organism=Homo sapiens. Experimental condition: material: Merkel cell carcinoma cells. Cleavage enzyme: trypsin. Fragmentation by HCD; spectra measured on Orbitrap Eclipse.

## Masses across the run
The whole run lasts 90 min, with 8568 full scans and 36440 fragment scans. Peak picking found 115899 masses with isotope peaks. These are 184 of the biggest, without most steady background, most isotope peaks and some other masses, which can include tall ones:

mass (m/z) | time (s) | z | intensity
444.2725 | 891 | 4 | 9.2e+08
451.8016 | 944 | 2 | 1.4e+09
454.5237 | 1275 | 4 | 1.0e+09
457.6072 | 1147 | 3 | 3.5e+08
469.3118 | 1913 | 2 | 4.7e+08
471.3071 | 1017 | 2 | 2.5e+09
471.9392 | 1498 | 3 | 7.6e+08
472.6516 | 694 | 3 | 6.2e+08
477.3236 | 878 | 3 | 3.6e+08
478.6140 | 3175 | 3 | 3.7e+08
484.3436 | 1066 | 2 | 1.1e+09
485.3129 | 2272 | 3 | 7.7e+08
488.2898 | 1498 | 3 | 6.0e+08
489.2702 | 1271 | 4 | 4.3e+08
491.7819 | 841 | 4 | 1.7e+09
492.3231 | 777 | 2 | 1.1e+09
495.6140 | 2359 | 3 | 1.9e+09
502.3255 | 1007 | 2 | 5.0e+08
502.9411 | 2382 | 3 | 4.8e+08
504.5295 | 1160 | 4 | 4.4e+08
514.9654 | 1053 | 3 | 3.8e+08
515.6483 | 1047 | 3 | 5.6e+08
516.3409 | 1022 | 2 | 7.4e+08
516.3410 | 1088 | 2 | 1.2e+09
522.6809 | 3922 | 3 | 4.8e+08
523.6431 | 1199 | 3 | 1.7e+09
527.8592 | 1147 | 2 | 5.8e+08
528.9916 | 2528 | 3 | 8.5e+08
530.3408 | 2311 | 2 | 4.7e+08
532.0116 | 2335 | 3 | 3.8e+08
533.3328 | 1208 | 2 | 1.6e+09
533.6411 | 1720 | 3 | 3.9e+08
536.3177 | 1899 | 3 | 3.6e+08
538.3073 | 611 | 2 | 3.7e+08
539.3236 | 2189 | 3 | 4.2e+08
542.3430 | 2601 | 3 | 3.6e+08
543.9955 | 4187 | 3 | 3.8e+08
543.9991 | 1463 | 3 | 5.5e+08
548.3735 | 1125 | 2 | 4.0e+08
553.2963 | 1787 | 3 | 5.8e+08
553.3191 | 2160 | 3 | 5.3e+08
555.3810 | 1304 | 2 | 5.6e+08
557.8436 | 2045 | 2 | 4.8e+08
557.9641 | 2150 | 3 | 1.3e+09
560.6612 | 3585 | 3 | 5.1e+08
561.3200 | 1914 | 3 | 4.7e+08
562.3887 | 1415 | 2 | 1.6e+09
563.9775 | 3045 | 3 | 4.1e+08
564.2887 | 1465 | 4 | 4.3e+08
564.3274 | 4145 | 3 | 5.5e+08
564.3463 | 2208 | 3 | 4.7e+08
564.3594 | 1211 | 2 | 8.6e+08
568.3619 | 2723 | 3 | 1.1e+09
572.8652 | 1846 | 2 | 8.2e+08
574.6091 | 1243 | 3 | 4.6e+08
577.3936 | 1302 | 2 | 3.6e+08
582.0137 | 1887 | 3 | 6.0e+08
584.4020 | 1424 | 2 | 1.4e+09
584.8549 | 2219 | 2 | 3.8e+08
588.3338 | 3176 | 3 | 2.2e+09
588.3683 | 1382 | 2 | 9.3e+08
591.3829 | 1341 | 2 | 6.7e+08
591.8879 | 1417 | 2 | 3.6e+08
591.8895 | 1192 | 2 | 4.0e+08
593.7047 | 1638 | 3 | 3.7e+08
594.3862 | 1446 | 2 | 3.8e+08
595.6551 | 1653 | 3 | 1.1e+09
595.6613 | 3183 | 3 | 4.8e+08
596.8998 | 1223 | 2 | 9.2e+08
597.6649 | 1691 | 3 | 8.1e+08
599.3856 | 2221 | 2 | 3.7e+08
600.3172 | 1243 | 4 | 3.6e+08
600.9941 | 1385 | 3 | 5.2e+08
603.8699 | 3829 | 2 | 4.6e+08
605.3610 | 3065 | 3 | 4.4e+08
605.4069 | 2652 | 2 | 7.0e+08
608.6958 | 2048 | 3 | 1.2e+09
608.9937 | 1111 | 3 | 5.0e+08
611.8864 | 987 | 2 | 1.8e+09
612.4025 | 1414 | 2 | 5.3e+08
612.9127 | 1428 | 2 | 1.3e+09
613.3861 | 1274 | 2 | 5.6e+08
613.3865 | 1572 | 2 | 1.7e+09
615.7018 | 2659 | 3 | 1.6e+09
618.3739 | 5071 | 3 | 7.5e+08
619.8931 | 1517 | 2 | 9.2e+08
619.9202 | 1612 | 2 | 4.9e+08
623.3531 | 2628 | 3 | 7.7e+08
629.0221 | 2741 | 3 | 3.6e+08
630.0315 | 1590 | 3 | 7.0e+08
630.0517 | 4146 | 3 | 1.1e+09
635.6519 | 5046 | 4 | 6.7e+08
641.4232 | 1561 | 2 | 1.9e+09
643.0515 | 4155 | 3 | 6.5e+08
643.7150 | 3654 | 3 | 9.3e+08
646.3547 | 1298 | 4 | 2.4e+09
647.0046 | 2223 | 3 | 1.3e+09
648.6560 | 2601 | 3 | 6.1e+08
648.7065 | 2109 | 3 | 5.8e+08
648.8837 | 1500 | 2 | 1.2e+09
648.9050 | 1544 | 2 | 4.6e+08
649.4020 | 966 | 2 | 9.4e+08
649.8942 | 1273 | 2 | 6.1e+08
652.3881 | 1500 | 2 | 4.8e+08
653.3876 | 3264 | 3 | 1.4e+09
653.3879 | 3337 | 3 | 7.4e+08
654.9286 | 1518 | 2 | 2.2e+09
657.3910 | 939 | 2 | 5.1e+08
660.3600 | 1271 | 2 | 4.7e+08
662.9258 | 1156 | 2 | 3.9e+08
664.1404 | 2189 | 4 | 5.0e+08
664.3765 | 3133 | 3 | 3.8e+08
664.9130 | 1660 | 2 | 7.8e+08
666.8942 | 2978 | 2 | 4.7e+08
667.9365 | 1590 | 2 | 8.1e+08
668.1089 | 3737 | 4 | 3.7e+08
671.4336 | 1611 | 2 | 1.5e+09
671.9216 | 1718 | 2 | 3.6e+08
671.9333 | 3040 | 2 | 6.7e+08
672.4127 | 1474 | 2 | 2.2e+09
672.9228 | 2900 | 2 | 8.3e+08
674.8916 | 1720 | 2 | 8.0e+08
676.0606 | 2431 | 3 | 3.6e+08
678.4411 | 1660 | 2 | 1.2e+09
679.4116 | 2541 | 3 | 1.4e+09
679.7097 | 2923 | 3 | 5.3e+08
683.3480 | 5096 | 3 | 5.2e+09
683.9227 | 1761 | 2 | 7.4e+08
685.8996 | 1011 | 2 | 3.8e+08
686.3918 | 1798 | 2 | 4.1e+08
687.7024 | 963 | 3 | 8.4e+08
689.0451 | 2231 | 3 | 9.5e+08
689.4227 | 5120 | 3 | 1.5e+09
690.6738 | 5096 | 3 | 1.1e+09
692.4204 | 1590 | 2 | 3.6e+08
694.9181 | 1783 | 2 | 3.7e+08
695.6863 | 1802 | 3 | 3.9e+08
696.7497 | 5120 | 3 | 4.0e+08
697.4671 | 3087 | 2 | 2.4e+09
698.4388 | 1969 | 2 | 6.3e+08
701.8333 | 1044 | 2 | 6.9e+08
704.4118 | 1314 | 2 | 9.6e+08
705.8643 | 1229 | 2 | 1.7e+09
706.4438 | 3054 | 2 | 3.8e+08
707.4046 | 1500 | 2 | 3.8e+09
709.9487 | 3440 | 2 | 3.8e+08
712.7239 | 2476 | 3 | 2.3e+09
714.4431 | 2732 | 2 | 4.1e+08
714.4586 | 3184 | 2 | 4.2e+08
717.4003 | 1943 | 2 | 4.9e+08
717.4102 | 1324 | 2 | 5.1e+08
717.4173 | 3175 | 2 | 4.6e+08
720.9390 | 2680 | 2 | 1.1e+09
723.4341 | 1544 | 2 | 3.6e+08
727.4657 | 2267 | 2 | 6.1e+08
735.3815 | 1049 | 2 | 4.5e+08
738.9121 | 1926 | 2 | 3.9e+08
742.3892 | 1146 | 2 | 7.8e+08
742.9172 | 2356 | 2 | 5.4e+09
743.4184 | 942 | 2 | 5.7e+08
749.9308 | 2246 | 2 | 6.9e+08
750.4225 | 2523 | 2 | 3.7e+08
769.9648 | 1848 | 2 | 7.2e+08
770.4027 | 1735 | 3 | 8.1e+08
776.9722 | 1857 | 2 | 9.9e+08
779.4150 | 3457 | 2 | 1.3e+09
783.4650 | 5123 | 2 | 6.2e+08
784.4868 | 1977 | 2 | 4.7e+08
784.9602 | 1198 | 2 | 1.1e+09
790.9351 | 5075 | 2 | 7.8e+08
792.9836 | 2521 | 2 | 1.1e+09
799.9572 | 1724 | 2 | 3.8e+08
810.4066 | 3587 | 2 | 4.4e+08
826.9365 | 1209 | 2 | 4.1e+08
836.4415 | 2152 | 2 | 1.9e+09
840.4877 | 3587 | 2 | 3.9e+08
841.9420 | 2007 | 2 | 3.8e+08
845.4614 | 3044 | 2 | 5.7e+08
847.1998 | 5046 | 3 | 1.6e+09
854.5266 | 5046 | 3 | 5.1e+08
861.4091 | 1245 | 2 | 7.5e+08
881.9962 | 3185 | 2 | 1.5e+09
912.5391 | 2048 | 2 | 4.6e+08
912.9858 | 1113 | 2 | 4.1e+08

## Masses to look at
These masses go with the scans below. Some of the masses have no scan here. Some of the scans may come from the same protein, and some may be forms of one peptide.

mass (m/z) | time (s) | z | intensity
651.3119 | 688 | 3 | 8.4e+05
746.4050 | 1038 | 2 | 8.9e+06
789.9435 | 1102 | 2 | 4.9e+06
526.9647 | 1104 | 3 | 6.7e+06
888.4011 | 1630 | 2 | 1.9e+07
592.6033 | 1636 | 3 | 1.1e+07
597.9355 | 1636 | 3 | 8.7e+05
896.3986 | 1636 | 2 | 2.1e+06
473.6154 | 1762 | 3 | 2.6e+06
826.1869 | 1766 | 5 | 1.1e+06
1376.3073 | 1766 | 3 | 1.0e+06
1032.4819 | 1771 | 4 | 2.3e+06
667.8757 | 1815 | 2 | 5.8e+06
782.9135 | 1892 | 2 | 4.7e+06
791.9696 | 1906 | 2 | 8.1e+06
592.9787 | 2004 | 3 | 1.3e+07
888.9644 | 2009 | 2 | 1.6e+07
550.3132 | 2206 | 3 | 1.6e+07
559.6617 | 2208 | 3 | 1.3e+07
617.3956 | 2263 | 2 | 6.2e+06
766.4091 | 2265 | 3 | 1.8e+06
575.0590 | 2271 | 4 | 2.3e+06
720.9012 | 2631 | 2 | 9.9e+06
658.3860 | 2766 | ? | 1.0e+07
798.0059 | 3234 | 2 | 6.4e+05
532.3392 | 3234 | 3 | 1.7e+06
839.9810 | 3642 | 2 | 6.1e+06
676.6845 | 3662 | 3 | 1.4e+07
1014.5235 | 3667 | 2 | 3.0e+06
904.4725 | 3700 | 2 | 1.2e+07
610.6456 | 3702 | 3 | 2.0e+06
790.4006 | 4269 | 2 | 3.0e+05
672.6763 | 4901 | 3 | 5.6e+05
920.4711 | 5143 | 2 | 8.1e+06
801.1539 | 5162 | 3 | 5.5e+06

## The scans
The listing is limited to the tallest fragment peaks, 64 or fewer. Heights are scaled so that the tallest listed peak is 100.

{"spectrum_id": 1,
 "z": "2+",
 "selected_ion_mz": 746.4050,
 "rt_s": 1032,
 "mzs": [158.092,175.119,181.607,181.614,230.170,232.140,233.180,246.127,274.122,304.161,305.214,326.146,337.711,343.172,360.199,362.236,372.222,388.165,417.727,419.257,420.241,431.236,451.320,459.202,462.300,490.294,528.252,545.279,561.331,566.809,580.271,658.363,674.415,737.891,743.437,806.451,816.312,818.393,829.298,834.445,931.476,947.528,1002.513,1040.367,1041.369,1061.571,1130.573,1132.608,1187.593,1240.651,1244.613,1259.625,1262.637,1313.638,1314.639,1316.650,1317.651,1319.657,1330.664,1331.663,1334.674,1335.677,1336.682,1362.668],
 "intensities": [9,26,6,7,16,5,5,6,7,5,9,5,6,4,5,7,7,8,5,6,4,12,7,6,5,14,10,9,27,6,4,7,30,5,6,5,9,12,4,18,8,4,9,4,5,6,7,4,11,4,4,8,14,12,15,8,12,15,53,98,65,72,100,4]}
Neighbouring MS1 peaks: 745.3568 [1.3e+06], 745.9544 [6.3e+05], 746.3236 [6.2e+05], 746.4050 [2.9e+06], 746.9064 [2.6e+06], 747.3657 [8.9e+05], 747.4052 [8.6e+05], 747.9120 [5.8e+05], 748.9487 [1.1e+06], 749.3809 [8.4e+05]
Ranked matches: {"[TMTpro]-GGAALC[Carbamidomethyl]LNAQGR": 0.99}
From: Epithelial splicing regulatory protein 1 (ESRP1, Q6NXG1)
Assigned peaks: 158.092 [y1-NH3]; 175.119 [y1]; 232.140 [y2]; 305.214 [tag ion]; 343.172 [y3-NH3]; 360.199 [y3]; 362.236 [b1]; 388.165 [internal C[Carbamidomethyl]LN]; 419.257 [b2]; 431.236 [y4]; 459.202 [internal C[Carbamidomethyl]LNA]; 462.300 [a3]; 490.294 [b3]; 528.252 [y5-NH3]; 545.279 [y5]; 561.331 [b4]; 658.363 [y6]; 674.415 [b5]; 737.891 [precursor-NH3++]; 806.451 [a6]; 818.393 [y7]; 834.445 [b6]; 931.476 [y8]; 947.528 [b7]; 1002.513 [y9]; 1061.571 [b8]; 1130.573 [y11]; 1132.608 [b9]

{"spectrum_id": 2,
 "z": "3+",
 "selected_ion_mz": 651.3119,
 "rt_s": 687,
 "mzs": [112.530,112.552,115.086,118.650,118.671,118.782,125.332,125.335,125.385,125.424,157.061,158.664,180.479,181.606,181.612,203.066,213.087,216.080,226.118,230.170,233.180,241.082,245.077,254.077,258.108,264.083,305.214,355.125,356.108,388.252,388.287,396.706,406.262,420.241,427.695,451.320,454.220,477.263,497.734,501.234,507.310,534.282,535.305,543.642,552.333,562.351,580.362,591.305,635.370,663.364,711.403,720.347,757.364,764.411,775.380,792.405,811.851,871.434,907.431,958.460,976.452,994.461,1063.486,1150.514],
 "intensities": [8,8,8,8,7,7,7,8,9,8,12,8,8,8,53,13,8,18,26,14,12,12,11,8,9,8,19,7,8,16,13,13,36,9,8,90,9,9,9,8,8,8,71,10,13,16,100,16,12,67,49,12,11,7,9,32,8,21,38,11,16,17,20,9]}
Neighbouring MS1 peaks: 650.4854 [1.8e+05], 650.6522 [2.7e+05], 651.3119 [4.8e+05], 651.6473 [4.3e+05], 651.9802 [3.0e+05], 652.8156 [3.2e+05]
Ranked matches: {"[TMTpro]-TEQEDSSC[Carbamidomethyl]MEK[TMTpro]": 0.99}
From: Transcription factor SOX-6 (SOX6, P35712)
Assigned peaks: 203.066 [internal DS]; 245.077 [internal ED]; 258.108 [internal EQ]; 305.214 [tag ion]; 406.262 [b1]; 451.320 [y1]; 507.310 [a2]; 535.305 [b2]; 562.351 [y2-H2O]; 580.362 [y2]; 635.370 [a3]; 663.364 [b3]; 711.403 [y3]; 764.411 [a4]; 775.380 [b4-NH3]; 792.405 [b4]; 871.434 [y4]; 907.431 [b5]; 958.460 [y5]; 976.452 [b6-H2O]; 994.461 [b6]; 1063.486 [b7-H2O]

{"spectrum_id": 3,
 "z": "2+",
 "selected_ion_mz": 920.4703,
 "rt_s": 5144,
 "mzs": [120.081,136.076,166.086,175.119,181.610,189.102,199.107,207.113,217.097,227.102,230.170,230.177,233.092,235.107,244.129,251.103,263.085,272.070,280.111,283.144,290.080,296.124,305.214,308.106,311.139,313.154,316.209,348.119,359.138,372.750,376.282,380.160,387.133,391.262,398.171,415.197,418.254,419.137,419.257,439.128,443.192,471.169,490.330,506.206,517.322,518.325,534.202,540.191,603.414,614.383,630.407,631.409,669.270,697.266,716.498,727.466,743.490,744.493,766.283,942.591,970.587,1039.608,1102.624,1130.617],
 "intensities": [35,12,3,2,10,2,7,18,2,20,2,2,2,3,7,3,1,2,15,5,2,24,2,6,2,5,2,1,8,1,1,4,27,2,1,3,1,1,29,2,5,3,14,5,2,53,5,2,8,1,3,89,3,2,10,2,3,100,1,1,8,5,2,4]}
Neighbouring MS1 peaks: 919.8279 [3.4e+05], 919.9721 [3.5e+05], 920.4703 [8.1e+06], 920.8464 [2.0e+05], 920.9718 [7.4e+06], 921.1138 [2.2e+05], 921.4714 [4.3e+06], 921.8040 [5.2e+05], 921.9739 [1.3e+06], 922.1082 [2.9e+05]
Ranked matches: {"[TMTpro]-NVLLPEC[Carbamidomethyl]FYSFF": 0.99}
From: Epithelial splicing regulatory protein 1 (ESRP1, Q6NXG1)
Assigned peaks: 120.081 [imm. F]; 136.076 [imm. Y]; 166.086 [y1]; 199.107 [internal PE-CO]; 207.113 [internal SF-CO]; 217.097 [internal SF-H2O]; 227.102 [internal PE]; 233.092 [internal YS-H2O]; 235.107 [internal SF]; 251.103 [internal YS]; 272.070 [internal EC[Carbamidomethyl]-H2O]; 280.111 [internal C[Carbamidomethyl]F-CO]; 283.144 [internal FY-CO]; 290.080 [internal EC[Carbamidomethyl]]; 305.214 [tag ion]; 308.106 [internal C[Carbamidomethyl]F]; 311.139 [internal FY]; 313.154 [y2]; 380.160 [internal FYS-H2O]; 387.133 [internal PEC[Carbamidomethyl]]; 391.262 [a1]; 398.171 [internal FYS]; 419.257 [b1]; 471.169 [internal C[Carbamidomethyl]FY]; 490.330 [a2]; 518.325 [b2]; 534.202 [internal PEC[Carbamidomethyl]F]; 603.414 [a3]; 614.383 [b3-NH3]; 631.409 [b3]; 697.266 [internal PEC[Carbamidomethyl]FY]; 716.498 [a4]; 727.466 [b4-NH3]; 744.493 [b4]; 942.591 [a6]; 970.587 [b6]; 1102.624 [a7]; 1130.617 [b7]

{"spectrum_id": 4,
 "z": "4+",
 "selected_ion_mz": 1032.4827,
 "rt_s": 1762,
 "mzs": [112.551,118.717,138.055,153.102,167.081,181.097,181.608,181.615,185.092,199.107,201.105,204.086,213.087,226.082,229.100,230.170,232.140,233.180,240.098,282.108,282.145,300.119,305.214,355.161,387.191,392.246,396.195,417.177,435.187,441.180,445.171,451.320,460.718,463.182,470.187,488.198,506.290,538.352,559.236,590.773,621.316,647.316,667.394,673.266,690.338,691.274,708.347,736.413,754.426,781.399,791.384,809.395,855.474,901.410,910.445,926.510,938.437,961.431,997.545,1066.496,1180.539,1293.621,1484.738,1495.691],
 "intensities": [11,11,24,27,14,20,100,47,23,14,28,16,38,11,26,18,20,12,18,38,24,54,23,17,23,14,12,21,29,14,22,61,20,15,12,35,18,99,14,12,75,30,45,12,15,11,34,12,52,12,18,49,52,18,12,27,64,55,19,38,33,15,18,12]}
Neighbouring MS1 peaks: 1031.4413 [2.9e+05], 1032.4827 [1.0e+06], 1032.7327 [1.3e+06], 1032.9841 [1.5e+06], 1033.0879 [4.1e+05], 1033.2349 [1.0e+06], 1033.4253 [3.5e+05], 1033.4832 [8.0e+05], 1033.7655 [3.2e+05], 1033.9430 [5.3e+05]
Ranked matches: {"[TMTpro]-SNDSTEQNLSDGTPMPDSYPTTPSSTDAATSESK[TMTpro]": 0.99}
From: E3 ubiquitin-protein ligase HUWE1 (HUWE1, Q7Z6Z7)
Assigned peaks: 167.081 [internal PS-H2O]; 181.097 [internal TP-H2O]; 185.092 [internal PS]; 199.107 [internal TP]; 201.105 [internal PM-CO]; 213.087 [internal PD]; 229.100 [internal PM]; 282.108 [internal PDS-H2O]; 300.119 [internal PDS]; 305.214 [tag ion]; 392.246 [b1]; 441.180 [internal PMPD]; 451.320 [y1]; 463.182 [internal PDSY]; 488.198 [internal PSSTD]; 506.290 [b2]; 538.352 [y2]; 559.236 [internal PSSTDA]; 621.316 [b3]; 667.394 [y3]; 690.338 [b4-H2O]; 691.274 [internal PMPDSY]; 708.347 [b4]; 736.413 [y4-H2O]; 754.426 [y4]; 781.399 [a5]; 791.384 [b5-H2O]; 809.395 [b5]; 855.474 [y5]; 910.445 [a6]; 926.510 [y6]; 938.437 [b6]; 997.545 [y7]; 1066.496 [b7]; 1180.539 [b8]; 1293.621 [b9]; 1484.738 [y12]; 1495.691 [b11]

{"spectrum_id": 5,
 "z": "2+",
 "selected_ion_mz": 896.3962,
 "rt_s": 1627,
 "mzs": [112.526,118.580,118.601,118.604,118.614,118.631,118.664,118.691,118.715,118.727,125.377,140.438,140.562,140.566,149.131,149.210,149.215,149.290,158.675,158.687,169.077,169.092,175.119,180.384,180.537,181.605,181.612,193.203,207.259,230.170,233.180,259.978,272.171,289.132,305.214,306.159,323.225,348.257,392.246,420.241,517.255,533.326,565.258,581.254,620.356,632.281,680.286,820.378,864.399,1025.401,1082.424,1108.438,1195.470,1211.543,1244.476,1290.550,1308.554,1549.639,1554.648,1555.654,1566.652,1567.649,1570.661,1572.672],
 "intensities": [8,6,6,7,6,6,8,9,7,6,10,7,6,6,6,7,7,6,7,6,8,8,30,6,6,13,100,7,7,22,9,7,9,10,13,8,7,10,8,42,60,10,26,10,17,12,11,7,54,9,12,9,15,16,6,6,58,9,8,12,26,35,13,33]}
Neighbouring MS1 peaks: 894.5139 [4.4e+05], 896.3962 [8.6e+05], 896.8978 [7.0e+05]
Ranked matches: {"[TMTpro]-DLSM[Oxidation]SEEDQMMR": 0.98}
From: E3 ubiquitin-protein ligase HUWE1 (HUWE1, Q7Z6Z7)
Assigned peaks: 175.119 [y1]; 289.132 [y2-NH3]; 305.214 [tag ion]; 306.159 [y2]; 392.246 [a1]; 420.241 [b1]; 533.326 [b2]; 565.258 [y4]; 620.356 [b3]; 680.286 [y5]; 864.399 [precursor-CH4SO++]; 1025.401 [y8]; 1108.438 [y9-CH4SO]; 1195.470 [y10-CH4SO]; 1308.554 [y11-CH4SO]

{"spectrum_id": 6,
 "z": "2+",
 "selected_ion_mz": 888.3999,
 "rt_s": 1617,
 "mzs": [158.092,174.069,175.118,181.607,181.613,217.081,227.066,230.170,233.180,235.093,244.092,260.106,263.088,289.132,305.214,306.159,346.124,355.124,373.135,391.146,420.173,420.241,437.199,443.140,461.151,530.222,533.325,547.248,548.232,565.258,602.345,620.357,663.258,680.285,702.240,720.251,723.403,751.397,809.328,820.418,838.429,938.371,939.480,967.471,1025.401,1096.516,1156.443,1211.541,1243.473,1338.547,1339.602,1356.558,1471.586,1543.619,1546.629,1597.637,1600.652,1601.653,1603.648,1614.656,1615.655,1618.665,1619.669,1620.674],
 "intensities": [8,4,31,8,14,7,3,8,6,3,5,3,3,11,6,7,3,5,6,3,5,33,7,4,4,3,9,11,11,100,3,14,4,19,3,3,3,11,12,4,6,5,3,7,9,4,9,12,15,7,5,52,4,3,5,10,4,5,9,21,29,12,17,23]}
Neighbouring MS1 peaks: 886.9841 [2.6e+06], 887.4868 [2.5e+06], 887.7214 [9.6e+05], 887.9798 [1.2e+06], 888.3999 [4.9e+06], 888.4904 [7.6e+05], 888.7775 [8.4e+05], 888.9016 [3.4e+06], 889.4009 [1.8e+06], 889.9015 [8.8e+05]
Against scan 5, the neutral mass is about 15.99 Da lighter. Recurring here: scan 5's b1, b2, b3, y1, y2, y4, y5 and y8.
Ranked matches: {"[TMTpro]-DLSMSEEDQMMR": 0.99}
From: E3 ubiquitin-protein ligase HUWE1 (HUWE1, Q7Z6Z7)
Assigned peaks: 158.092 [y1-NH3]; 175.118 [y1]; 217.081 [internal SE]; 235.093 [internal MM-CO]; 244.092 [internal DQ]; 260.106 [internal QM]; 263.088 [internal MM]; 289.132 [y2-NH3]; 305.214 [tag ion]; 306.159 [y2]; 346.124 [internal SEE]; 355.124 [internal EDQ-H2O]; 373.135 [internal EDQ]; 391.146 [internal QMM]; 420.173 [y3-NH3]; 420.241 [b1]; 437.199 [y3]; 461.151 [internal SEED]; 533.325 [b2]; 547.248 [y4-H2O]; 548.232 [y4-NH3]; 565.258 [y4]; 602.345 [b3-H2O]; 620.357 [b3]; 663.258 [y5-NH3]; 680.285 [y5]; 723.403 [a4]; 751.397 [b4]; 809.328 [y6]; 820.418 [b5-H2O]; 838.429 [b5]; 938.371 [y7]; 939.480 [a6]; 967.471 [b6]; 1025.401 [y8]; 1096.516 [b7]; 1156.443 [y9]; 1211.541 [b8]; 1243.473 [y10]; 1338.547 [y11-H2O]; 1339.602 [b9]; 1356.558 [y11]

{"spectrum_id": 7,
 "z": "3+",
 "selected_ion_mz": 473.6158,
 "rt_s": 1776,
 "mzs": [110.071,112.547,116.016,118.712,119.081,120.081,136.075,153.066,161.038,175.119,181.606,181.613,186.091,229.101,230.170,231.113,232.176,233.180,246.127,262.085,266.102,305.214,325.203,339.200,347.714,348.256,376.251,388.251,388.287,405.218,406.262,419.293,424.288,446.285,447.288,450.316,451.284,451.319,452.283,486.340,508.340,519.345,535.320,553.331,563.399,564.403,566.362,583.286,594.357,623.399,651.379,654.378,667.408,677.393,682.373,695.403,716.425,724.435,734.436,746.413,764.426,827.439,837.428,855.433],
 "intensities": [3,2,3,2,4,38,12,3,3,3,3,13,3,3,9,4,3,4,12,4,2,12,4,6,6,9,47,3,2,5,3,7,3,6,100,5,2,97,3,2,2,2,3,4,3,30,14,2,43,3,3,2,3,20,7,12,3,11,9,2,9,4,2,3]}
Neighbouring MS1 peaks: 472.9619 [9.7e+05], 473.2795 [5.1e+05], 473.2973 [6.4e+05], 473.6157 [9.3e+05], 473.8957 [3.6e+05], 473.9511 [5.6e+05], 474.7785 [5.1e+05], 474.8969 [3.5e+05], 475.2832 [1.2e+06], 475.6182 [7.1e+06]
Ranked matches: {"[TMTpro]-AAFTC[Carbamidomethyl]IK[TMTpro]": 0.98}
From: E3 ubiquitin-protein ligase HUWE1 (HUWE1, Q7Z6Z7)
Assigned peaks: 120.081 [imm. F]; 262.085 [internal TC[Carbamidomethyl]]; 305.214 [tag ion]; 348.256 [a1]; 376.251 [b1]; 419.293 [a2]; 447.288 [b2]; 451.319 [y1]; 564.403 [y2]; 566.362 [a3]; 594.357 [b3]; 667.408 [a4]; 677.393 [b4-H2O]; 695.403 [b4]; 724.435 [y3]; 827.439 [a5]; 837.428 [b5-H2O]; 855.433 [b5]

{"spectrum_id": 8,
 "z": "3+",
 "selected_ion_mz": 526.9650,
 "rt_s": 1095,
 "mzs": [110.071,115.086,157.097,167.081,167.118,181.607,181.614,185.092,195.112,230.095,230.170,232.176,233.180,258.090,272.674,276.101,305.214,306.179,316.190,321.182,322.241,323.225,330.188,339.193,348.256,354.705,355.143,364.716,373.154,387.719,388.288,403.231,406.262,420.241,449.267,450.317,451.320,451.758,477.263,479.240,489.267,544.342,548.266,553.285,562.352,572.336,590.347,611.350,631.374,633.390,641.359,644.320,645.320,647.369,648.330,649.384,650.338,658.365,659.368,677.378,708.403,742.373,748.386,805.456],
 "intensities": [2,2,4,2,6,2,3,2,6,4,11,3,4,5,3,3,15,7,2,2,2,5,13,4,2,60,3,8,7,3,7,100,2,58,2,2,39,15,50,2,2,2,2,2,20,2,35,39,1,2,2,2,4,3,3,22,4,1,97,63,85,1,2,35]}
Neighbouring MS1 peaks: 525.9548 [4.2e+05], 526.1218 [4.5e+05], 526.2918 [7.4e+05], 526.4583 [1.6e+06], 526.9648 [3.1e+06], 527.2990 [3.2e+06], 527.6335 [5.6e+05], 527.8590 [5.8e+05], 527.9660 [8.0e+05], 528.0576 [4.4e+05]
Ranked matches: {"[TMTpro]-N[Deamidated]GLSPPPC[Carbamidomethyl]K[TMTpro]": 0.99}
From: Epithelial splicing regulatory protein 1 (ESRP1, Q6NXG1)
Assigned peaks: 157.097 [internal SP-CO]; 167.081 [internal SP-H2O]; 167.118 [internal PP-CO]; 185.092 [internal SP]; 195.112 [internal PP]; 230.095 [internal PC[Carbamidomethyl]-CO]; 258.090 [internal PC[Carbamidomethyl]]; 305.214 [tag ion]; 306.179 [y2++]; 354.705 [y3++]; 355.143 [internal PPC[Carbamidomethyl]]; 403.231 [y4++]; 420.241 [b1]; 449.267 [a2]; 451.320 [y1]; 451.758 [y5++]; 477.263 [b2]; 562.352 [a3]; 572.336 [b3-H2O]; 590.347 [b3]; 611.350 [y2]; 649.384 [a4]; 659.368 [b4-H2O]; 677.378 [b4]; 708.403 [y3]; 805.456 [y4]

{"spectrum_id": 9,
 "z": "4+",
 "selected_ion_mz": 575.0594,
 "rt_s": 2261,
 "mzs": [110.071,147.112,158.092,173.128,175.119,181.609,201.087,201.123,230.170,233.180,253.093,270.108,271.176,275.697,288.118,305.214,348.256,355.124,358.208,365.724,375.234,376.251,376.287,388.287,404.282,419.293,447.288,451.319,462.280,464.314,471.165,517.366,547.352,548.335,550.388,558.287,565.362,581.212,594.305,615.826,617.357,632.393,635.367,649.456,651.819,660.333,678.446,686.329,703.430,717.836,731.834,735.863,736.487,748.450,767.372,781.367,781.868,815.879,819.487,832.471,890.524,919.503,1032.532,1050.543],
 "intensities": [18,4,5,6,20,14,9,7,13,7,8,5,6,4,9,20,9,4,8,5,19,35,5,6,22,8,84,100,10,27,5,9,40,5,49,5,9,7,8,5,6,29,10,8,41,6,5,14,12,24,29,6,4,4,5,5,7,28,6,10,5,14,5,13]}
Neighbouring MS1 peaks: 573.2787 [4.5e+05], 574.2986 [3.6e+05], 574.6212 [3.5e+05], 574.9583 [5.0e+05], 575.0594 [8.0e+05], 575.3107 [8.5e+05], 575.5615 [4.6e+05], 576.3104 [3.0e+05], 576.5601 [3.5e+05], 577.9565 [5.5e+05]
Ranked matches: {"[TMTpro]-VLDAESMHDC[Carbamidomethyl]VSVVK[TMTpro]": 0.99}
From: E3 ubiquitin-protein ligase HUWE1 (HUWE1, Q7Z6Z7)
Assigned peaks: 110.071 [imm. H]; 201.087 [internal AE]; 253.093 [internal HD]; 270.108 [internal AES-H2O]; 275.697 [y2++]; 288.118 [internal AES]; 305.214 [tag ion]; 376.287 [a1]; 404.282 [b1]; 451.319 [y1]; 471.165 [internal SMHD]; 517.366 [b2]; 550.388 [y2]; 594.305 [b8++]; 615.826 [y8-NH3++]; 632.393 [b3]; 649.456 [y3]; 651.819 [b9++]; 703.430 [b4]; 731.834 [b10++]; 736.487 [y4]; 781.367 [b11++]; 781.868 [b11++ isotope]; 815.879 [b12-H2O++]; 832.471 [b5]; 919.503 [b6]; 1032.532 [b7-H2O]; 1050.543 [b7]

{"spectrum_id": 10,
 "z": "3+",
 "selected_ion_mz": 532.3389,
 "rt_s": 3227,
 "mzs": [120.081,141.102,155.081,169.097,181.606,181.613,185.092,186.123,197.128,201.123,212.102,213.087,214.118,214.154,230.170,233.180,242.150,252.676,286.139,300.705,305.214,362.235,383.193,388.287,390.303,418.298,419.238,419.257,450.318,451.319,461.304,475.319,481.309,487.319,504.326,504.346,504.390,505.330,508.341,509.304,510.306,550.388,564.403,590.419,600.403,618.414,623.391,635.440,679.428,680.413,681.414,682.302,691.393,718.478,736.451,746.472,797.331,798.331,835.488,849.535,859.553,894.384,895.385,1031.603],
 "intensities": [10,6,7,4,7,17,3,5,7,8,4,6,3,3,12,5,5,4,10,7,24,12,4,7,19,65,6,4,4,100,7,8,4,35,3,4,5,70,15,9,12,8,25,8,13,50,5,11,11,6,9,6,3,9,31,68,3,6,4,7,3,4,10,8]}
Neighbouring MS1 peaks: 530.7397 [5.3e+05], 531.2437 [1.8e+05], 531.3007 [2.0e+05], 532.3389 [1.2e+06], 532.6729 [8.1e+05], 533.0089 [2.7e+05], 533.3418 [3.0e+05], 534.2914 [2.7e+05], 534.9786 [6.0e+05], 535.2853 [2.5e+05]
Ranked matches: {"[TMTpro]-ISLQIGDIK[TMTpro]": 0.99}
From: Trafficking protein particle complex subunit 12 (TRAPPC12, Q8WVT3)
Assigned peaks: 201.123 [internal SL]; 214.154 [internal LQ-CO]; 242.150 [internal LQ]; 286.139 [internal IGD]; 305.214 [tag ion]; 390.303 [a1]; 418.298 [b1]; 451.319 [y1]; 487.319 [b2-H2O]; 505.330 [b2]; 564.403 [y2]; 590.419 [a3]; 600.403 [b3-H2O]; 618.414 [b3]; 679.428 [y3]; 718.478 [a4]; 736.451 [y4]; 746.472 [b4]; 849.535 [y5]; 859.553 [b5]; 1031.603 [b7]

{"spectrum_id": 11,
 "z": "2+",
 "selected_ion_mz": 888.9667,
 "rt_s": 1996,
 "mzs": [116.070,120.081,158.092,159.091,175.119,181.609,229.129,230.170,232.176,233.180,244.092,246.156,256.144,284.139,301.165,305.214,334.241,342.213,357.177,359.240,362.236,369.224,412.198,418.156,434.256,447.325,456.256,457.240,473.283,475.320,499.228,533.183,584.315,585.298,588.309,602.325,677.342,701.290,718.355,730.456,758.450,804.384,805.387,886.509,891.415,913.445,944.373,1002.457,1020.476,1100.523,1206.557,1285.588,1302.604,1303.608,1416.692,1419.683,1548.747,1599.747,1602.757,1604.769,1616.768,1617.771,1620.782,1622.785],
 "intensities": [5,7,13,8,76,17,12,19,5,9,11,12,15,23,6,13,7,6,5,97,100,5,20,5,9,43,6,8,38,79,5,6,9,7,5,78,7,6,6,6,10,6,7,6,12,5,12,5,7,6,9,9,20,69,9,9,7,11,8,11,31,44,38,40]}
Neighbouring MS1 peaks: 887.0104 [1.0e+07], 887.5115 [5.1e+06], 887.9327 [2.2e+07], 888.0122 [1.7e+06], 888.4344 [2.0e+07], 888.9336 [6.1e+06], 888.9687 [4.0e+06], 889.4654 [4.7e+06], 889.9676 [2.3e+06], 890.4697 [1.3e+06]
Ranked matches: {"[TMTpro]-GLPWQSSDQDIAR": 0.99}
From: Epithelial splicing regulatory protein 1 (ESRP1, Q6NXG1)
Assigned peaks: 158.092 [y1-NH3]; 159.091 [imm. W]; 175.119 [y1]; 229.129 [y2-NH3]; 244.092 [internal DQ]; 246.156 [y2]; 256.144 [internal PW-CO]; 284.139 [internal PW]; 305.214 [tag ion]; 334.241 [a1]; 342.213 [y3-NH3]; 357.177 [internal QDI]; 359.240 [y3]; 362.236 [b1]; 412.198 [internal PWQ]; 418.156 [internal QSSD]; 447.325 [a2]; 456.256 [y4-H2O]; 457.240 [y4-NH3]; 475.320 [b2]; 499.228 [internal PWQS]; 584.315 [y5-H2O]; 585.298 [y5-NH3]; 602.325 [y5]; 701.290 [internal PWQSSD]; 730.456 [a4]; 758.450 [b4]; 804.384 [y7]; 886.509 [b5]; 891.415 [y8]; 1002.457 [y9-NH3]; 1285.588 [y11-NH3]; 1302.604 [y11]

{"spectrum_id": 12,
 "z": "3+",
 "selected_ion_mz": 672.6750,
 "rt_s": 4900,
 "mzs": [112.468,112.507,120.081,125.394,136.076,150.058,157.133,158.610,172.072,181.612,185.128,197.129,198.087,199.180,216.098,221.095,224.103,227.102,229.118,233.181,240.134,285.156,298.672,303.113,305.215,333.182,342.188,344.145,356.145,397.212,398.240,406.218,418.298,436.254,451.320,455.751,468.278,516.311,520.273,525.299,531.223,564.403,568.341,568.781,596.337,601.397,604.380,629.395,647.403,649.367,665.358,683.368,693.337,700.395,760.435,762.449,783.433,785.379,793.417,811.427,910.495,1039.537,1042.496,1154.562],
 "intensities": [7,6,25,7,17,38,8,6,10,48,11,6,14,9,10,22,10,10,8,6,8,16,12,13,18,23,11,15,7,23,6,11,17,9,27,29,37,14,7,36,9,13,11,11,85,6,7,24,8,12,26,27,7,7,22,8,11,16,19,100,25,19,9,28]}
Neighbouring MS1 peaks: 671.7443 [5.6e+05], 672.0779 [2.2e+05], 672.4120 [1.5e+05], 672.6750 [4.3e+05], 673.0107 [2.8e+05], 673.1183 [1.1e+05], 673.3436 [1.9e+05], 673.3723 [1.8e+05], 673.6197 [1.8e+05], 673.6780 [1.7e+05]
Ranked matches: {"[TMTpro]-YGASQVEDMGNIILAM": 0.99}
From: Epithelial splicing regulatory protein 1 (ESRP1, Q6NXG1)
Assigned peaks: 136.076 [imm. Y]; 150.058 [y1]; 157.133 [internal LA-CO]; 172.072 [internal GN]; 185.128 [internal LA]; 198.087 [internal SQ-H2O]; 216.098 [internal SQ]; 221.095 [y2]; 229.118 [internal VE]; 285.156 [internal GNI]; 303.113 [internal MGN]; 305.215 [tag ion]; 344.145 [internal VED]; 398.240 [internal GNII]; 468.278 [b1]; 525.299 [b2]; 568.341 [a3]; 596.337 [b3]; 665.358 [b4-H2O]; 683.368 [b4]; 783.433 [a5]; 793.417 [b5-H2O]; 811.427 [b5]; 910.495 [b6]; 1039.537 [b7]; 1154.562 [b8]

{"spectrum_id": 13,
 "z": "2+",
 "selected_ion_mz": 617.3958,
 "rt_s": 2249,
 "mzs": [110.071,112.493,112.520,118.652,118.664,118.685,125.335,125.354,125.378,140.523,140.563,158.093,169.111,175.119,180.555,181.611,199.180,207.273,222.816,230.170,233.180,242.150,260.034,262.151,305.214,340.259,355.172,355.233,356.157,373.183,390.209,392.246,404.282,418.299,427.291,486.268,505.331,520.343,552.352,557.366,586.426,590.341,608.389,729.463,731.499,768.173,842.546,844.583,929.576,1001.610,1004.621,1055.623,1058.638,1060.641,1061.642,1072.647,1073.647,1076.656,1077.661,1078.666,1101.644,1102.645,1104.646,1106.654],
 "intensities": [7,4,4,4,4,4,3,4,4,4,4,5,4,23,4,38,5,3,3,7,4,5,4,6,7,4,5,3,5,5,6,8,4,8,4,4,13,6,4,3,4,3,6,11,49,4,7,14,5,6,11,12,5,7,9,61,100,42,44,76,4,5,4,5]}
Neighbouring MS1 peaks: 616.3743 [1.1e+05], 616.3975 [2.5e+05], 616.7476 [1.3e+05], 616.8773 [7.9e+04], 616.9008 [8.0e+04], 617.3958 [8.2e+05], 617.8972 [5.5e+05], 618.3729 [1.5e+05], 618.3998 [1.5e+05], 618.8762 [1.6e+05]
Ranked matches: {"[TMTpro]-SLLLIQSR": 0.99}
From: Protein phosphatase EYA3 (EYA3, Q99504)
Assigned peaks: 158.093 [y1-NH3]; 175.119 [y1]; 262.151 [y2]; 305.214 [tag ion]; 340.259 [internal LLL]; 355.233 [internal LIQ]; 373.183 [y3-NH3]; 390.209 [y3]; 392.246 [b1]; 486.268 [y4-NH3]; 505.331 [b2]; 608.389 [precursor-H2O++]; 729.463 [y6]; 731.499 [b4]; 842.546 [y7]; 844.583 [b5]

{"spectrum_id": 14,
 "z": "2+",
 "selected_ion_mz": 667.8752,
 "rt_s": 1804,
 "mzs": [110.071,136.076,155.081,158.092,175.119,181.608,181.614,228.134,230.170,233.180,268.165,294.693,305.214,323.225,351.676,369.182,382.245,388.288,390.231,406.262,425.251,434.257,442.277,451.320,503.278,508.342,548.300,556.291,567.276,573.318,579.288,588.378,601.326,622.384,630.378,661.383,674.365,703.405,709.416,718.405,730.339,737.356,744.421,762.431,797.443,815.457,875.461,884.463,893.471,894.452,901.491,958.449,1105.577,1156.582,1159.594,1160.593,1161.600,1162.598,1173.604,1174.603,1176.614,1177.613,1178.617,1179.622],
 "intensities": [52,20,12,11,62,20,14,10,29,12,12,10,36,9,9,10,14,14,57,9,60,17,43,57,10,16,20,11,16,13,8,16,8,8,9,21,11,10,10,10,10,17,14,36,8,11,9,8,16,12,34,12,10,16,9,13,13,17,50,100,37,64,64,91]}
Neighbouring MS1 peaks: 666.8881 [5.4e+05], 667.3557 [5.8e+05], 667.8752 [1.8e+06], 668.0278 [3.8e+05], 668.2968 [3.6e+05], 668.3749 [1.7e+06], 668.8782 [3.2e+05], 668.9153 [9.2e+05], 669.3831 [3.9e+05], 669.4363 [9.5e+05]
Ranked matches: {"[TMTpro]-ENLTMPGLR": 0.99}
From: Trafficking protein particle complex subunit 12 (TRAPPC12, Q8WVT3)
Assigned peaks: 158.092 [y1-NH3]; 175.119 [y1]; 268.165 [internal PGL]; 305.214 [tag ion]; 406.262 [a1]; 425.251 [y4-NH3]; 434.257 [b1]; 442.277 [y4]; 548.300 [b2]; 556.291 [y5-NH3]; 573.318 [y5]; 661.383 [b3]; 674.365 [y6]; 744.421 [b4-H2O]; 762.431 [b4]; 875.461 [b5-H2O]; 884.463 [y8-NH3]; 893.471 [b5]; 901.491 [y8]

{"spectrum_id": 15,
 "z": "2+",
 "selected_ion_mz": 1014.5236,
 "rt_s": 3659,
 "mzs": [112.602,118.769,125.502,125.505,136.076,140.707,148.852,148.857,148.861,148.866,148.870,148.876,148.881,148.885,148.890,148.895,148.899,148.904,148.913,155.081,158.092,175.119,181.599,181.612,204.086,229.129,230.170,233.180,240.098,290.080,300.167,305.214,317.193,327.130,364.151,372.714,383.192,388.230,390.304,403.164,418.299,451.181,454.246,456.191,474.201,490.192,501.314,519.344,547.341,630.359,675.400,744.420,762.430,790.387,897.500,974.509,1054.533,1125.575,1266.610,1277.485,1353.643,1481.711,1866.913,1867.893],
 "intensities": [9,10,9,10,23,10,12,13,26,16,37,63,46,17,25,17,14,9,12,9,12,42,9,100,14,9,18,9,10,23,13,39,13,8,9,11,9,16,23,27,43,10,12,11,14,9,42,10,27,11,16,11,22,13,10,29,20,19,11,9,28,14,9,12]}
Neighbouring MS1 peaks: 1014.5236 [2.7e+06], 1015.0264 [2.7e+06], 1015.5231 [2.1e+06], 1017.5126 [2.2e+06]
Ranked matches: {"[TMTpro]-LEQSYEALC[Carbamidomethyl]ELAAAR": 0.99}
From: Spectrin beta chain, non-erythrocytic 2 (SPTBN2, O15020)
Assigned peaks: 136.076 [imm. Y]; 158.092 [y1-NH3]; 175.119 [y1]; 229.129 [y2-NH3]; 300.167 [y3-NH3]; 305.214 [tag ion]; 317.193 [y3]; 364.151 [internal YEA]; 388.230 [y4]; 390.304 [a1]; 403.164 [internal LC[Carbamidomethyl]E]; 418.299 [b1]; 451.181 [internal SYEA]; 474.201 [internal EALC[Carbamidomethyl]]; 501.314 [y5]; 519.344 [a2]; 547.341 [b2]; 630.359 [y6]; 675.400 [b3]; 744.420 [b4-H2O]; 762.430 [b4]; 790.387 [y7]; 974.509 [y9]; 1054.533 [b6]; 1125.575 [b7]; 1266.610 [y11]; 1353.643 [y12]; 1481.711 [y13]

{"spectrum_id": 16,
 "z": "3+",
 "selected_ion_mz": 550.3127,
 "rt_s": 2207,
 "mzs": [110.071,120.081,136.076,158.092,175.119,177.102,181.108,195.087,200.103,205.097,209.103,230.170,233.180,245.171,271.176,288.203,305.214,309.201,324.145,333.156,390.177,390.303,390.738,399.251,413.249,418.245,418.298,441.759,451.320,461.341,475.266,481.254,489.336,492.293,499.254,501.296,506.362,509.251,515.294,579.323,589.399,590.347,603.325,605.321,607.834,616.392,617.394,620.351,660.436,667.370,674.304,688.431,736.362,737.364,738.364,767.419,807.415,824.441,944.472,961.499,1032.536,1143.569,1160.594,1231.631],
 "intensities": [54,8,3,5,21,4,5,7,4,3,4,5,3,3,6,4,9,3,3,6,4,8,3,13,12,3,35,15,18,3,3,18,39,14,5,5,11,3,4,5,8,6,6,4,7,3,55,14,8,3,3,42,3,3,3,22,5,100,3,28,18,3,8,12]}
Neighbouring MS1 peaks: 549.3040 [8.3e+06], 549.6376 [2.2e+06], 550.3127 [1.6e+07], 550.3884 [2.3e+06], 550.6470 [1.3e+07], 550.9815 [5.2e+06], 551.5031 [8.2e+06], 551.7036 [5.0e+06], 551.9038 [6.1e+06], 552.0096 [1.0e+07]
Ranked matches: {"[TMTpro]-LAQAHGFQGFLR": 0.99}
From: Spectrin beta chain, non-erythrocytic 2 (SPTBN2, O15020)
Assigned peaks: 110.071 [imm. H]; 120.081 [imm. F]; 158.092 [y1-NH3]; 175.119 [y1]; 177.102 [internal GF-CO]; 181.108 [internal AH-CO]; 195.087 [internal HG]; 200.103 [internal AQ]; 205.097 [internal GF]; 209.103 [internal AH]; 271.176 [y2-NH3]; 288.203 [y2]; 305.214 [tag ion]; 333.156 [internal GFQ]; 390.177 [internal GFQG]; 390.303 [a1]; 413.249 [b5++]; 418.245 [y3-NH3]; 418.298 [b1]; 441.759 [b6++]; 461.341 [a2]; 475.266 [y4-NH3]; 481.254 [y8++]; 489.336 [b2]; 492.293 [y4]; 515.294 [b7++]; 579.323 [b8++]; 589.399 [a3]; 603.325 [y5-NH3]; 607.834 [b9++]; 617.394 [b3]; 620.351 [y5]; 660.436 [a4]; 688.431 [b4]; 767.419 [y6]; 807.415 [y7-NH3]; 824.441 [y7]; 944.472 [y8-NH3]; 961.499 [y8]; 1032.536 [y9]; 1143.569 [y10-NH3]; 1160.594 [y10]; 1231.631 [y11]

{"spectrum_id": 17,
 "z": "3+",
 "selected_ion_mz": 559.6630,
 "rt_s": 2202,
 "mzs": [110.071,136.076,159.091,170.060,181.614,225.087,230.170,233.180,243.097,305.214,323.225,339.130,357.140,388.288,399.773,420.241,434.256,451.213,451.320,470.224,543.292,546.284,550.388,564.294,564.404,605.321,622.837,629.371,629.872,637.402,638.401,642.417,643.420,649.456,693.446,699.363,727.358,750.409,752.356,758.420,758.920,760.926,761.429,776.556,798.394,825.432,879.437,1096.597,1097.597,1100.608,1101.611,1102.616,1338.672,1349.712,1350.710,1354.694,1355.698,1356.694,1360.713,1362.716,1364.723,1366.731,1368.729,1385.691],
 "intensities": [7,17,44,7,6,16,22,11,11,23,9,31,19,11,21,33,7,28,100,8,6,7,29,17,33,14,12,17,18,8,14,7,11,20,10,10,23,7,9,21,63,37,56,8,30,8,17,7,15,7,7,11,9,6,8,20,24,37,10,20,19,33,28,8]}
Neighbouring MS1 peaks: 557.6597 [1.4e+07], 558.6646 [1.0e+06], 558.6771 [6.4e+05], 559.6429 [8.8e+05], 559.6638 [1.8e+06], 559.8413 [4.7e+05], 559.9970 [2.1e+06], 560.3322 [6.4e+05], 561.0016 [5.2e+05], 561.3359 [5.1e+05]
Ranked matches: {"[TMTpro]-DVSSADLVIK[TMTpro], carrying a sodium ion in place of a proton (+21.982 Da) at an undetermined site": 0.30, "something else": 0.70}
From: Spectrin beta chain, non-erythrocytic 2 (SPTBN2, O15020), if the peptide is right
Assigned peaks: 305.214 [tag ion]; 420.241 [b1]; 451.320 [y1]; 564.404 [y2]; 629.371 [y9++]; 629.872 [y9++ isotope]; 776.556 [y4]

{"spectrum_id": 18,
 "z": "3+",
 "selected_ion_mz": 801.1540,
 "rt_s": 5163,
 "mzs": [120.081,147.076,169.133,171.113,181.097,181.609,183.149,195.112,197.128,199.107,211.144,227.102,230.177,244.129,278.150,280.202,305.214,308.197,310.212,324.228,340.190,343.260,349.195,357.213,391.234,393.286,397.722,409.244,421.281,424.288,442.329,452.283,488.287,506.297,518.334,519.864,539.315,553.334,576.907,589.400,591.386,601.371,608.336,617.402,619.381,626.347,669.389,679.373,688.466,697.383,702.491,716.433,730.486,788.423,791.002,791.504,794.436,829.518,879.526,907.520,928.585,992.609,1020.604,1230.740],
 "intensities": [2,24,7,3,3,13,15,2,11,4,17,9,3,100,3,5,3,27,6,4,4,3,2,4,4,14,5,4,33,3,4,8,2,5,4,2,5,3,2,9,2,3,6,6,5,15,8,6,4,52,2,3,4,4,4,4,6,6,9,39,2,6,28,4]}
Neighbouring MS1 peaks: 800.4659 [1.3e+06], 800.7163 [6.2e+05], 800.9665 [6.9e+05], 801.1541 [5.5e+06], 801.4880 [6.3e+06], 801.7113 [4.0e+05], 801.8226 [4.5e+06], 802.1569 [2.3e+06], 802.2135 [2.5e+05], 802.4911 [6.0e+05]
Ranked matches: {"[TMTpro]-FSSAPLIPLPTPPIIPVLPQ": 0.99}
From: Epithelial splicing regulatory protein 1 (ESRP1, Q6NXG1)
Assigned peaks: 120.081 [imm. F]; 147.076 [y1]; 169.133 [internal PV-CO]; 171.113 [internal PT-CO]; 181.097 [internal PT-H2O]; 183.149 [internal PL-CO]; 195.112 [internal PP]; 197.128 [internal PV]; 199.107 [internal PT]; 211.144 [internal PL]; 227.102 [y2-NH3]; 244.129 [y2]; 305.214 [tag ion]; 308.197 [internal PLP]; 310.212 [internal IPV]; 324.228 [internal PLI]; 340.190 [y3-NH3]; 357.213 [y3]; 409.244 [internal PLPT]; 421.281 [internal PLIP]; 424.288 [a1]; 452.283 [b1]; 506.297 [internal PLPTP]; 518.334 [internal PPIIP]; 539.315 [b2]; 553.334 [y5]; 608.336 [b3-H2O]; 617.402 [internal PPIIPV]; 619.381 [internal PTPPII]; 626.347 [b3]; 669.389 [a4]; 679.373 [b4-H2O]; 697.383 [b4]; 794.436 [b5]; 879.526 [a6]; 907.520 [b6]; 992.609 [a7]; 1020.604 [b7]; 1230.740 [b9]

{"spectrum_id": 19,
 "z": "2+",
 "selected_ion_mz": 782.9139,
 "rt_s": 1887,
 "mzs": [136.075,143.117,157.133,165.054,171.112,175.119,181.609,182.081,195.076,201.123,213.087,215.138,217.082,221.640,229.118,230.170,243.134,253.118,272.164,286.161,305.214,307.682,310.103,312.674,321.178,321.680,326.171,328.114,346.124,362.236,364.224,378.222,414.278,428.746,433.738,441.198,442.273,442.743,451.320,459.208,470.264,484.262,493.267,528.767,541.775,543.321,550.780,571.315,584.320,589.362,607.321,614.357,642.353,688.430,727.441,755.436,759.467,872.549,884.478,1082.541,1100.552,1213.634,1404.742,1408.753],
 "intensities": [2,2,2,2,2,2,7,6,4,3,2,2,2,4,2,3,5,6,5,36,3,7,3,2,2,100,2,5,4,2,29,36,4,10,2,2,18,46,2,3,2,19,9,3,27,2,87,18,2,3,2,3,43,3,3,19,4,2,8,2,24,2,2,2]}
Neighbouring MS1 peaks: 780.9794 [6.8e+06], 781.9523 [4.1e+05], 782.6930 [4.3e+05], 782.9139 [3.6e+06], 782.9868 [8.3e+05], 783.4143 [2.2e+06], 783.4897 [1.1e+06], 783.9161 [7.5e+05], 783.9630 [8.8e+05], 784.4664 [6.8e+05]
Ranked matches: {"[TMTpro]-HEAIETDIVAY": 0.99}
From: Spectrin beta chain, non-erythrocytic 2 (SPTBN2, O15020)
Assigned peaks: 136.075 [imm. Y]; 143.117 [internal VA-CO]; 171.112 [internal VA]; 182.081 [y1]; 201.123 [internal DI-CO]; 215.138 [internal IE-CO]; 217.082 [internal TD]; 229.118 [internal DI]; 243.134 [internal IE]; 253.118 [y2]; 305.214 [tag ion]; 328.114 [internal ETD-H2O]; 346.124 [internal ETD]; 414.278 [a1]; 433.738 [b5-H2O++]; 442.273 [b1]; 442.743 [b5++]; 459.208 [internal IETD]; 484.262 [b6-H2O++]; 493.267 [b6++]; 541.775 [b7-H2O++]; 543.321 [a2]; 550.780 [b7++]; 571.315 [b2]; 607.321 [b8++]; 614.357 [a3]; 642.353 [b3]; 727.441 [a4]; 755.436 [b4]; 884.478 [b5]; 1082.541 [b7-H2O]; 1100.552 [b7]; 1213.634 [b8]

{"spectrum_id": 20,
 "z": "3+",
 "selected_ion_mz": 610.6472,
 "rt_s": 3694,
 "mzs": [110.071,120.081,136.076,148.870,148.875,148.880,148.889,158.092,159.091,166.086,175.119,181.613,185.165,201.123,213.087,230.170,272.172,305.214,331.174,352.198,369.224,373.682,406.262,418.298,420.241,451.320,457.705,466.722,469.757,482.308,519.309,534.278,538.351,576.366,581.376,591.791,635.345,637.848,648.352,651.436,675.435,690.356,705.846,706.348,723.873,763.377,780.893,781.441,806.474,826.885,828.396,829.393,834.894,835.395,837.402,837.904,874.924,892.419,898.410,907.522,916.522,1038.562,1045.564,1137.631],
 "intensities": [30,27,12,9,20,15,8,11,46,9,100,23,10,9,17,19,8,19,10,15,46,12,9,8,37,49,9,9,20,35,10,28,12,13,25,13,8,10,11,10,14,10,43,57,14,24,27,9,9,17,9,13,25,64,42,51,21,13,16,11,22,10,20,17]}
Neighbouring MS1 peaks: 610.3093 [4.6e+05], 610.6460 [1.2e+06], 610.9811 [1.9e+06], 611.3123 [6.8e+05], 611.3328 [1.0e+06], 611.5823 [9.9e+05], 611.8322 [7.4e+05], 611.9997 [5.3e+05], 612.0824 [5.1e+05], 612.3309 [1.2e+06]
Ranked matches: {"[TMTpro]-DVEDEILWVTER plus a sodium ion in place of a proton (+21.982 Da), site not determined": 0.90}
From: Spectrin beta chain, non-erythrocytic 2 (SPTBN2, O15020)
Assigned peaks: 158.092 [y1-NH3]; 159.091 [imm. W]; 175.119 [y1]; 305.214 [tag ion]; 420.241 [b1]; 519.309 [b2]; 534.278 [y8++]; 591.791 [y9++]; 648.352 [b3]; 690.356 [y5]; 705.846 [y11++]; 706.348 [y11++ isotope]; 763.377 [b4]; 916.522 [y7]

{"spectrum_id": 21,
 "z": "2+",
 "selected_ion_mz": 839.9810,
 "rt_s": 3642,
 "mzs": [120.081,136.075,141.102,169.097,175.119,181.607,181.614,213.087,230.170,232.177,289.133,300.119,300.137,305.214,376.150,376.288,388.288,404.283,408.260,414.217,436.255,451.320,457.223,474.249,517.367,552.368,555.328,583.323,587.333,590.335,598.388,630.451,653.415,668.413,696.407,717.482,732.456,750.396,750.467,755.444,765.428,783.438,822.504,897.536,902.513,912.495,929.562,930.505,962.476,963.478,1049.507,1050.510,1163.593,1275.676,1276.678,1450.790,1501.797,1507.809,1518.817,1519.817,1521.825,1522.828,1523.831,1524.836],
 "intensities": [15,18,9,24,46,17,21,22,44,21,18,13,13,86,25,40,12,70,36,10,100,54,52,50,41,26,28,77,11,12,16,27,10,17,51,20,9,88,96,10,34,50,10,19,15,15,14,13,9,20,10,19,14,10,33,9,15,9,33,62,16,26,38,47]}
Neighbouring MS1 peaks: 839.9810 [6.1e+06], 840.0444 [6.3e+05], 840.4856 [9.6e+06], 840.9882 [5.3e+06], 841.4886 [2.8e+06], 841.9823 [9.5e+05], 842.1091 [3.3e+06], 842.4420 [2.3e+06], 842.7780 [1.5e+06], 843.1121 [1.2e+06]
Ranked matches: {"[TMTpro]-VLLSPDYLPAMR": 0.99}
From: E3 ubiquitin-protein ligase HUWE1 (HUWE1, Q7Z6Z7)
Assigned peaks: 136.075 [imm. Y]; 175.119 [y1]; 289.133 [y2-NH3]; 300.119 [internal SPD]; 300.137 [internal PAM]; 305.214 [tag ion]; 376.150 [internal PDY]; 376.288 [a1]; 404.283 [b1]; 457.223 [y4-NH3]; 474.249 [y4]; 517.367 [b2]; 587.333 [y5]; 630.451 [b3]; 717.482 [b4]; 750.396 [y6]; 929.562 [b6]; 962.476 [y8]; 1049.507 [y9]; 1275.676 [y11]

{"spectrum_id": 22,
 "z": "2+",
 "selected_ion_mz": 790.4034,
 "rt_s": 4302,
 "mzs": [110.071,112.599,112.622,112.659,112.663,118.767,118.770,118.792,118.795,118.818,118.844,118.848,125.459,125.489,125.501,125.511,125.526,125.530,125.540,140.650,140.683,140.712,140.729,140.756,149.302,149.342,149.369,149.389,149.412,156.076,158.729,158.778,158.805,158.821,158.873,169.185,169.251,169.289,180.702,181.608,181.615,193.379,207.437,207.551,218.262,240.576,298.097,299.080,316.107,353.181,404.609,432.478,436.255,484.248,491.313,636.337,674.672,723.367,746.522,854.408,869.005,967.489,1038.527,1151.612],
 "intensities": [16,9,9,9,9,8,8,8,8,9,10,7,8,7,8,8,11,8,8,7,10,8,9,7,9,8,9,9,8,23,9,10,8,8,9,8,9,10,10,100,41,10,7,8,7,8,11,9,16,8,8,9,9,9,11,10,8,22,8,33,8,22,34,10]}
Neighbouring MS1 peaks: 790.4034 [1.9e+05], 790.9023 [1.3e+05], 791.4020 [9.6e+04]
Ranked matches: {"[TMTpro]-MAESMLAILC[Carbamidomethyl]H": 0.99}
From: E3 ubiquitin-protein ligase HUWE1 (HUWE1, Q7Z6Z7)
Assigned peaks: 110.071 [imm. H]; 156.076 [y1]; 298.097 [y2-H2O]; 316.107 [y2]; 436.255 [b1]; 636.337 [b3]; 723.367 [b4]; 854.408 [b5]; 967.489 [b6]; 1038.527 [b7]; 1151.612 [b8]

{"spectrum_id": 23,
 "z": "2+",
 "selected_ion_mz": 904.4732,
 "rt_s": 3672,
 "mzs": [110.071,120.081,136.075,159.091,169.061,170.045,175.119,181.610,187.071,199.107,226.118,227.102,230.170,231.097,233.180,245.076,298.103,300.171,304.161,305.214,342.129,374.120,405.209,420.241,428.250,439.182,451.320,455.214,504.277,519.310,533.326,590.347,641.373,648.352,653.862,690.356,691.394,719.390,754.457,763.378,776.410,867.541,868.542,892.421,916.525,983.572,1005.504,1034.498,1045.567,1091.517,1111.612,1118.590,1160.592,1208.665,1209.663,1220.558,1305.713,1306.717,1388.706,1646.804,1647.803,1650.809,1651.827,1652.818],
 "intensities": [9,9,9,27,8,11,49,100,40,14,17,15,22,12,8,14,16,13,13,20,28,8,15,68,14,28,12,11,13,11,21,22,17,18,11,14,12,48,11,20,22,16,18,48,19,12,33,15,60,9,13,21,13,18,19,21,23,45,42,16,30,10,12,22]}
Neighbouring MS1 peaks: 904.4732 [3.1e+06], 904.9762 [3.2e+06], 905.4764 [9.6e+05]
Compared with scan 20, this peptide measures about 21.99 Da lighter. Recurring here: scan 20's b1, b2, b3, b4, y1, y5 and y7.
Ranked matches: {"[TMTpro]-DVEDEILWVTER": 0.99}
From: Spectrin beta chain, non-erythrocytic 2 (SPTBN2, O15020)
Assigned peaks: 159.091 [imm. W]; 175.119 [y1]; 304.161 [y2]; 305.214 [tag ion]; 374.120 [internal EDE]; 405.209 [y3]; 420.241 [b1]; 504.277 [y4]; 519.310 [b2]; 648.352 [b3]; 690.356 [y5]; 763.378 [b4]; 892.421 [b5]; 916.525 [y7]; 1005.504 [b6]; 1045.567 [y8]; 1118.590 [b7]; 1160.592 [y9]; 1388.706 [y11]

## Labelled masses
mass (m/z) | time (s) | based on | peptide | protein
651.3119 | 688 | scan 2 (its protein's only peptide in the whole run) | [TMTpro]-TEQEDSSC[Carbamidomethyl]MEK[TMTpro] | SOX6 (rests on one peptide)
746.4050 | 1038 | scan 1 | [TMTpro]-GGAALC[Carbamidomethyl]LNAQGR | ESRP1
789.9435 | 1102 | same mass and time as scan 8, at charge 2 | [TMTpro]-N[Deamidated]GLSPPPC[Carbamidomethyl]K[TMTpro] | ESRP1
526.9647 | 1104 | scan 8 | [TMTpro]-N[Deamidated]GLSPPPC[Carbamidomethyl]K[TMTpro] | ESRP1
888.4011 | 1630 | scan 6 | [TMTpro]-DLSMSEEDQMMR | HUWE1
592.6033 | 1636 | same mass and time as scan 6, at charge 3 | [TMTpro]-DLSMSEEDQMMR | HUWE1
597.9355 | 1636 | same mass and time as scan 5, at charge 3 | [TMTpro]-DLSM[Oxidation]SEEDQMMR | HUWE1
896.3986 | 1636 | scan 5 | [TMTpro]-DLSM[Oxidation]SEEDQMMR | HUWE1
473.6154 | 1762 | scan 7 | [TMTpro]-AAFTC[Carbamidomethyl]IK[TMTpro] | HUWE1
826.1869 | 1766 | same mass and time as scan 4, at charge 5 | [TMTpro]-SNDSTEQNLSDGTPMPDSYPTTPSSTDAATSESK[TMTpro] | HUWE1
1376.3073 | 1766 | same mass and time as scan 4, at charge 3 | [TMTpro]-SNDSTEQNLSDGTPMPDSYPTTPSSTDAATSESK[TMTpro] | HUWE1
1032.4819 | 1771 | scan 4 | [TMTpro]-SNDSTEQNLSDGTPMPDSYPTTPSSTDAATSESK[TMTpro] | HUWE1
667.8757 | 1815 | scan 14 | [TMTpro]-ENLTMPGLR | TRAPPC12
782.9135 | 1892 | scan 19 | [TMTpro]-HEAIETDIVAY | SPTBN2
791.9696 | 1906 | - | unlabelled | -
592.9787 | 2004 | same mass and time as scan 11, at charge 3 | [TMTpro]-GLPWQSSDQDIAR | ESRP1
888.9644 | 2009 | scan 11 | [TMTpro]-GLPWQSSDQDIAR | ESRP1
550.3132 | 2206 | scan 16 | [TMTpro]-LAQAHGFQGFLR | SPTBN2
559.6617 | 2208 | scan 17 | [TMTpro]-DVSSADLVIK[TMTpro], carrying a sodium ion in place of a proton (+21.982 Da) at an undetermined site (only a guess) | SPTBN2, if the peptide is right
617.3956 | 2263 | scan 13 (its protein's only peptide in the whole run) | [TMTpro]-SLLLIQSR | EYA3 (rests on one peptide)
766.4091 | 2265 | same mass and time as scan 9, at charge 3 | [TMTpro]-VLDAESMHDC[Carbamidomethyl]VSVVK[TMTpro] | HUWE1
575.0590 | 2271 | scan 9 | [TMTpro]-VLDAESMHDC[Carbamidomethyl]VSVVK[TMTpro] | HUWE1
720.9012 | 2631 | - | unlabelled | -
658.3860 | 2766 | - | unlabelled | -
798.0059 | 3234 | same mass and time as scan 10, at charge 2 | [TMTpro]-ISLQIGDIK[TMTpro] | TRAPPC12
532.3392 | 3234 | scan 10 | [TMTpro]-ISLQIGDIK[TMTpro] | TRAPPC12
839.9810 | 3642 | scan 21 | [TMTpro]-VLLSPDYLPAMR | HUWE1
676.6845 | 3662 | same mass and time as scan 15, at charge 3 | [TMTpro]-LEQSYEALC[Carbamidomethyl]ELAAAR | SPTBN2
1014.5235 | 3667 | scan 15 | [TMTpro]-LEQSYEALC[Carbamidomethyl]ELAAAR | SPTBN2
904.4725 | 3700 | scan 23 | [TMTpro]-DVEDEILWVTER | SPTBN2
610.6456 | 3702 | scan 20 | [TMTpro]-DVEDEILWVTER with a sodium ion in place of a proton (+21.982 Da); the site is not settled | SPTBN2
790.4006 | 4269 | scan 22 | [TMTpro]-MAESMLAILC[Carbamidomethyl]H | HUWE1
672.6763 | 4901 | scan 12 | [TMTpro]-YGASQVEDMGNIILAM | ESRP1
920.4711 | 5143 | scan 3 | [TMTpro]-NVLLPEC[Carbamidomethyl]FYSFF | ESRP1
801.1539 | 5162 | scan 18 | [TMTpro]-FSSAPLIPLPTPPIIPVLPQ | ESRP1

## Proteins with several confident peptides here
- Scans 1, 3, 8, 11, 12 and 18: 6 peptides of Epithelial splicing regulatory protein 1 (ESRP1, Q6NXG1). These scans cover residues 126-137, 176-191, 231-243, 253-264, 416-435 and 540-548 of its 681 residues.
- Scans 4, 5, 6, 7, 9, 21 and 22: 6 peptides of E3 ubiquitin-protein ligase HUWE1 (HUWE1, Q7Z6Z7). These scans cover residues 633-644, 1248-1254, 1269-1279, 1366-1377, 2657-2671 and 2726-2759 of its 4374 residues.
- Scans 10 and 14: 2 peptides of Trafficking protein particle complex subunit 12 (TRAPPC12, Q8WVT3). These scans cover residues 336-344 and 589-597 of its 735 residues.
- Scans 15, 16, 19, 20 and 23: 4 peptides of Spectrin beta chain, non-erythrocytic 2 (SPTBN2, O15020). These scans cover residues 467-477, 619-633, 1168-1179 and 1496-1507 of its 2390 residues. Scan 17 may belong here too.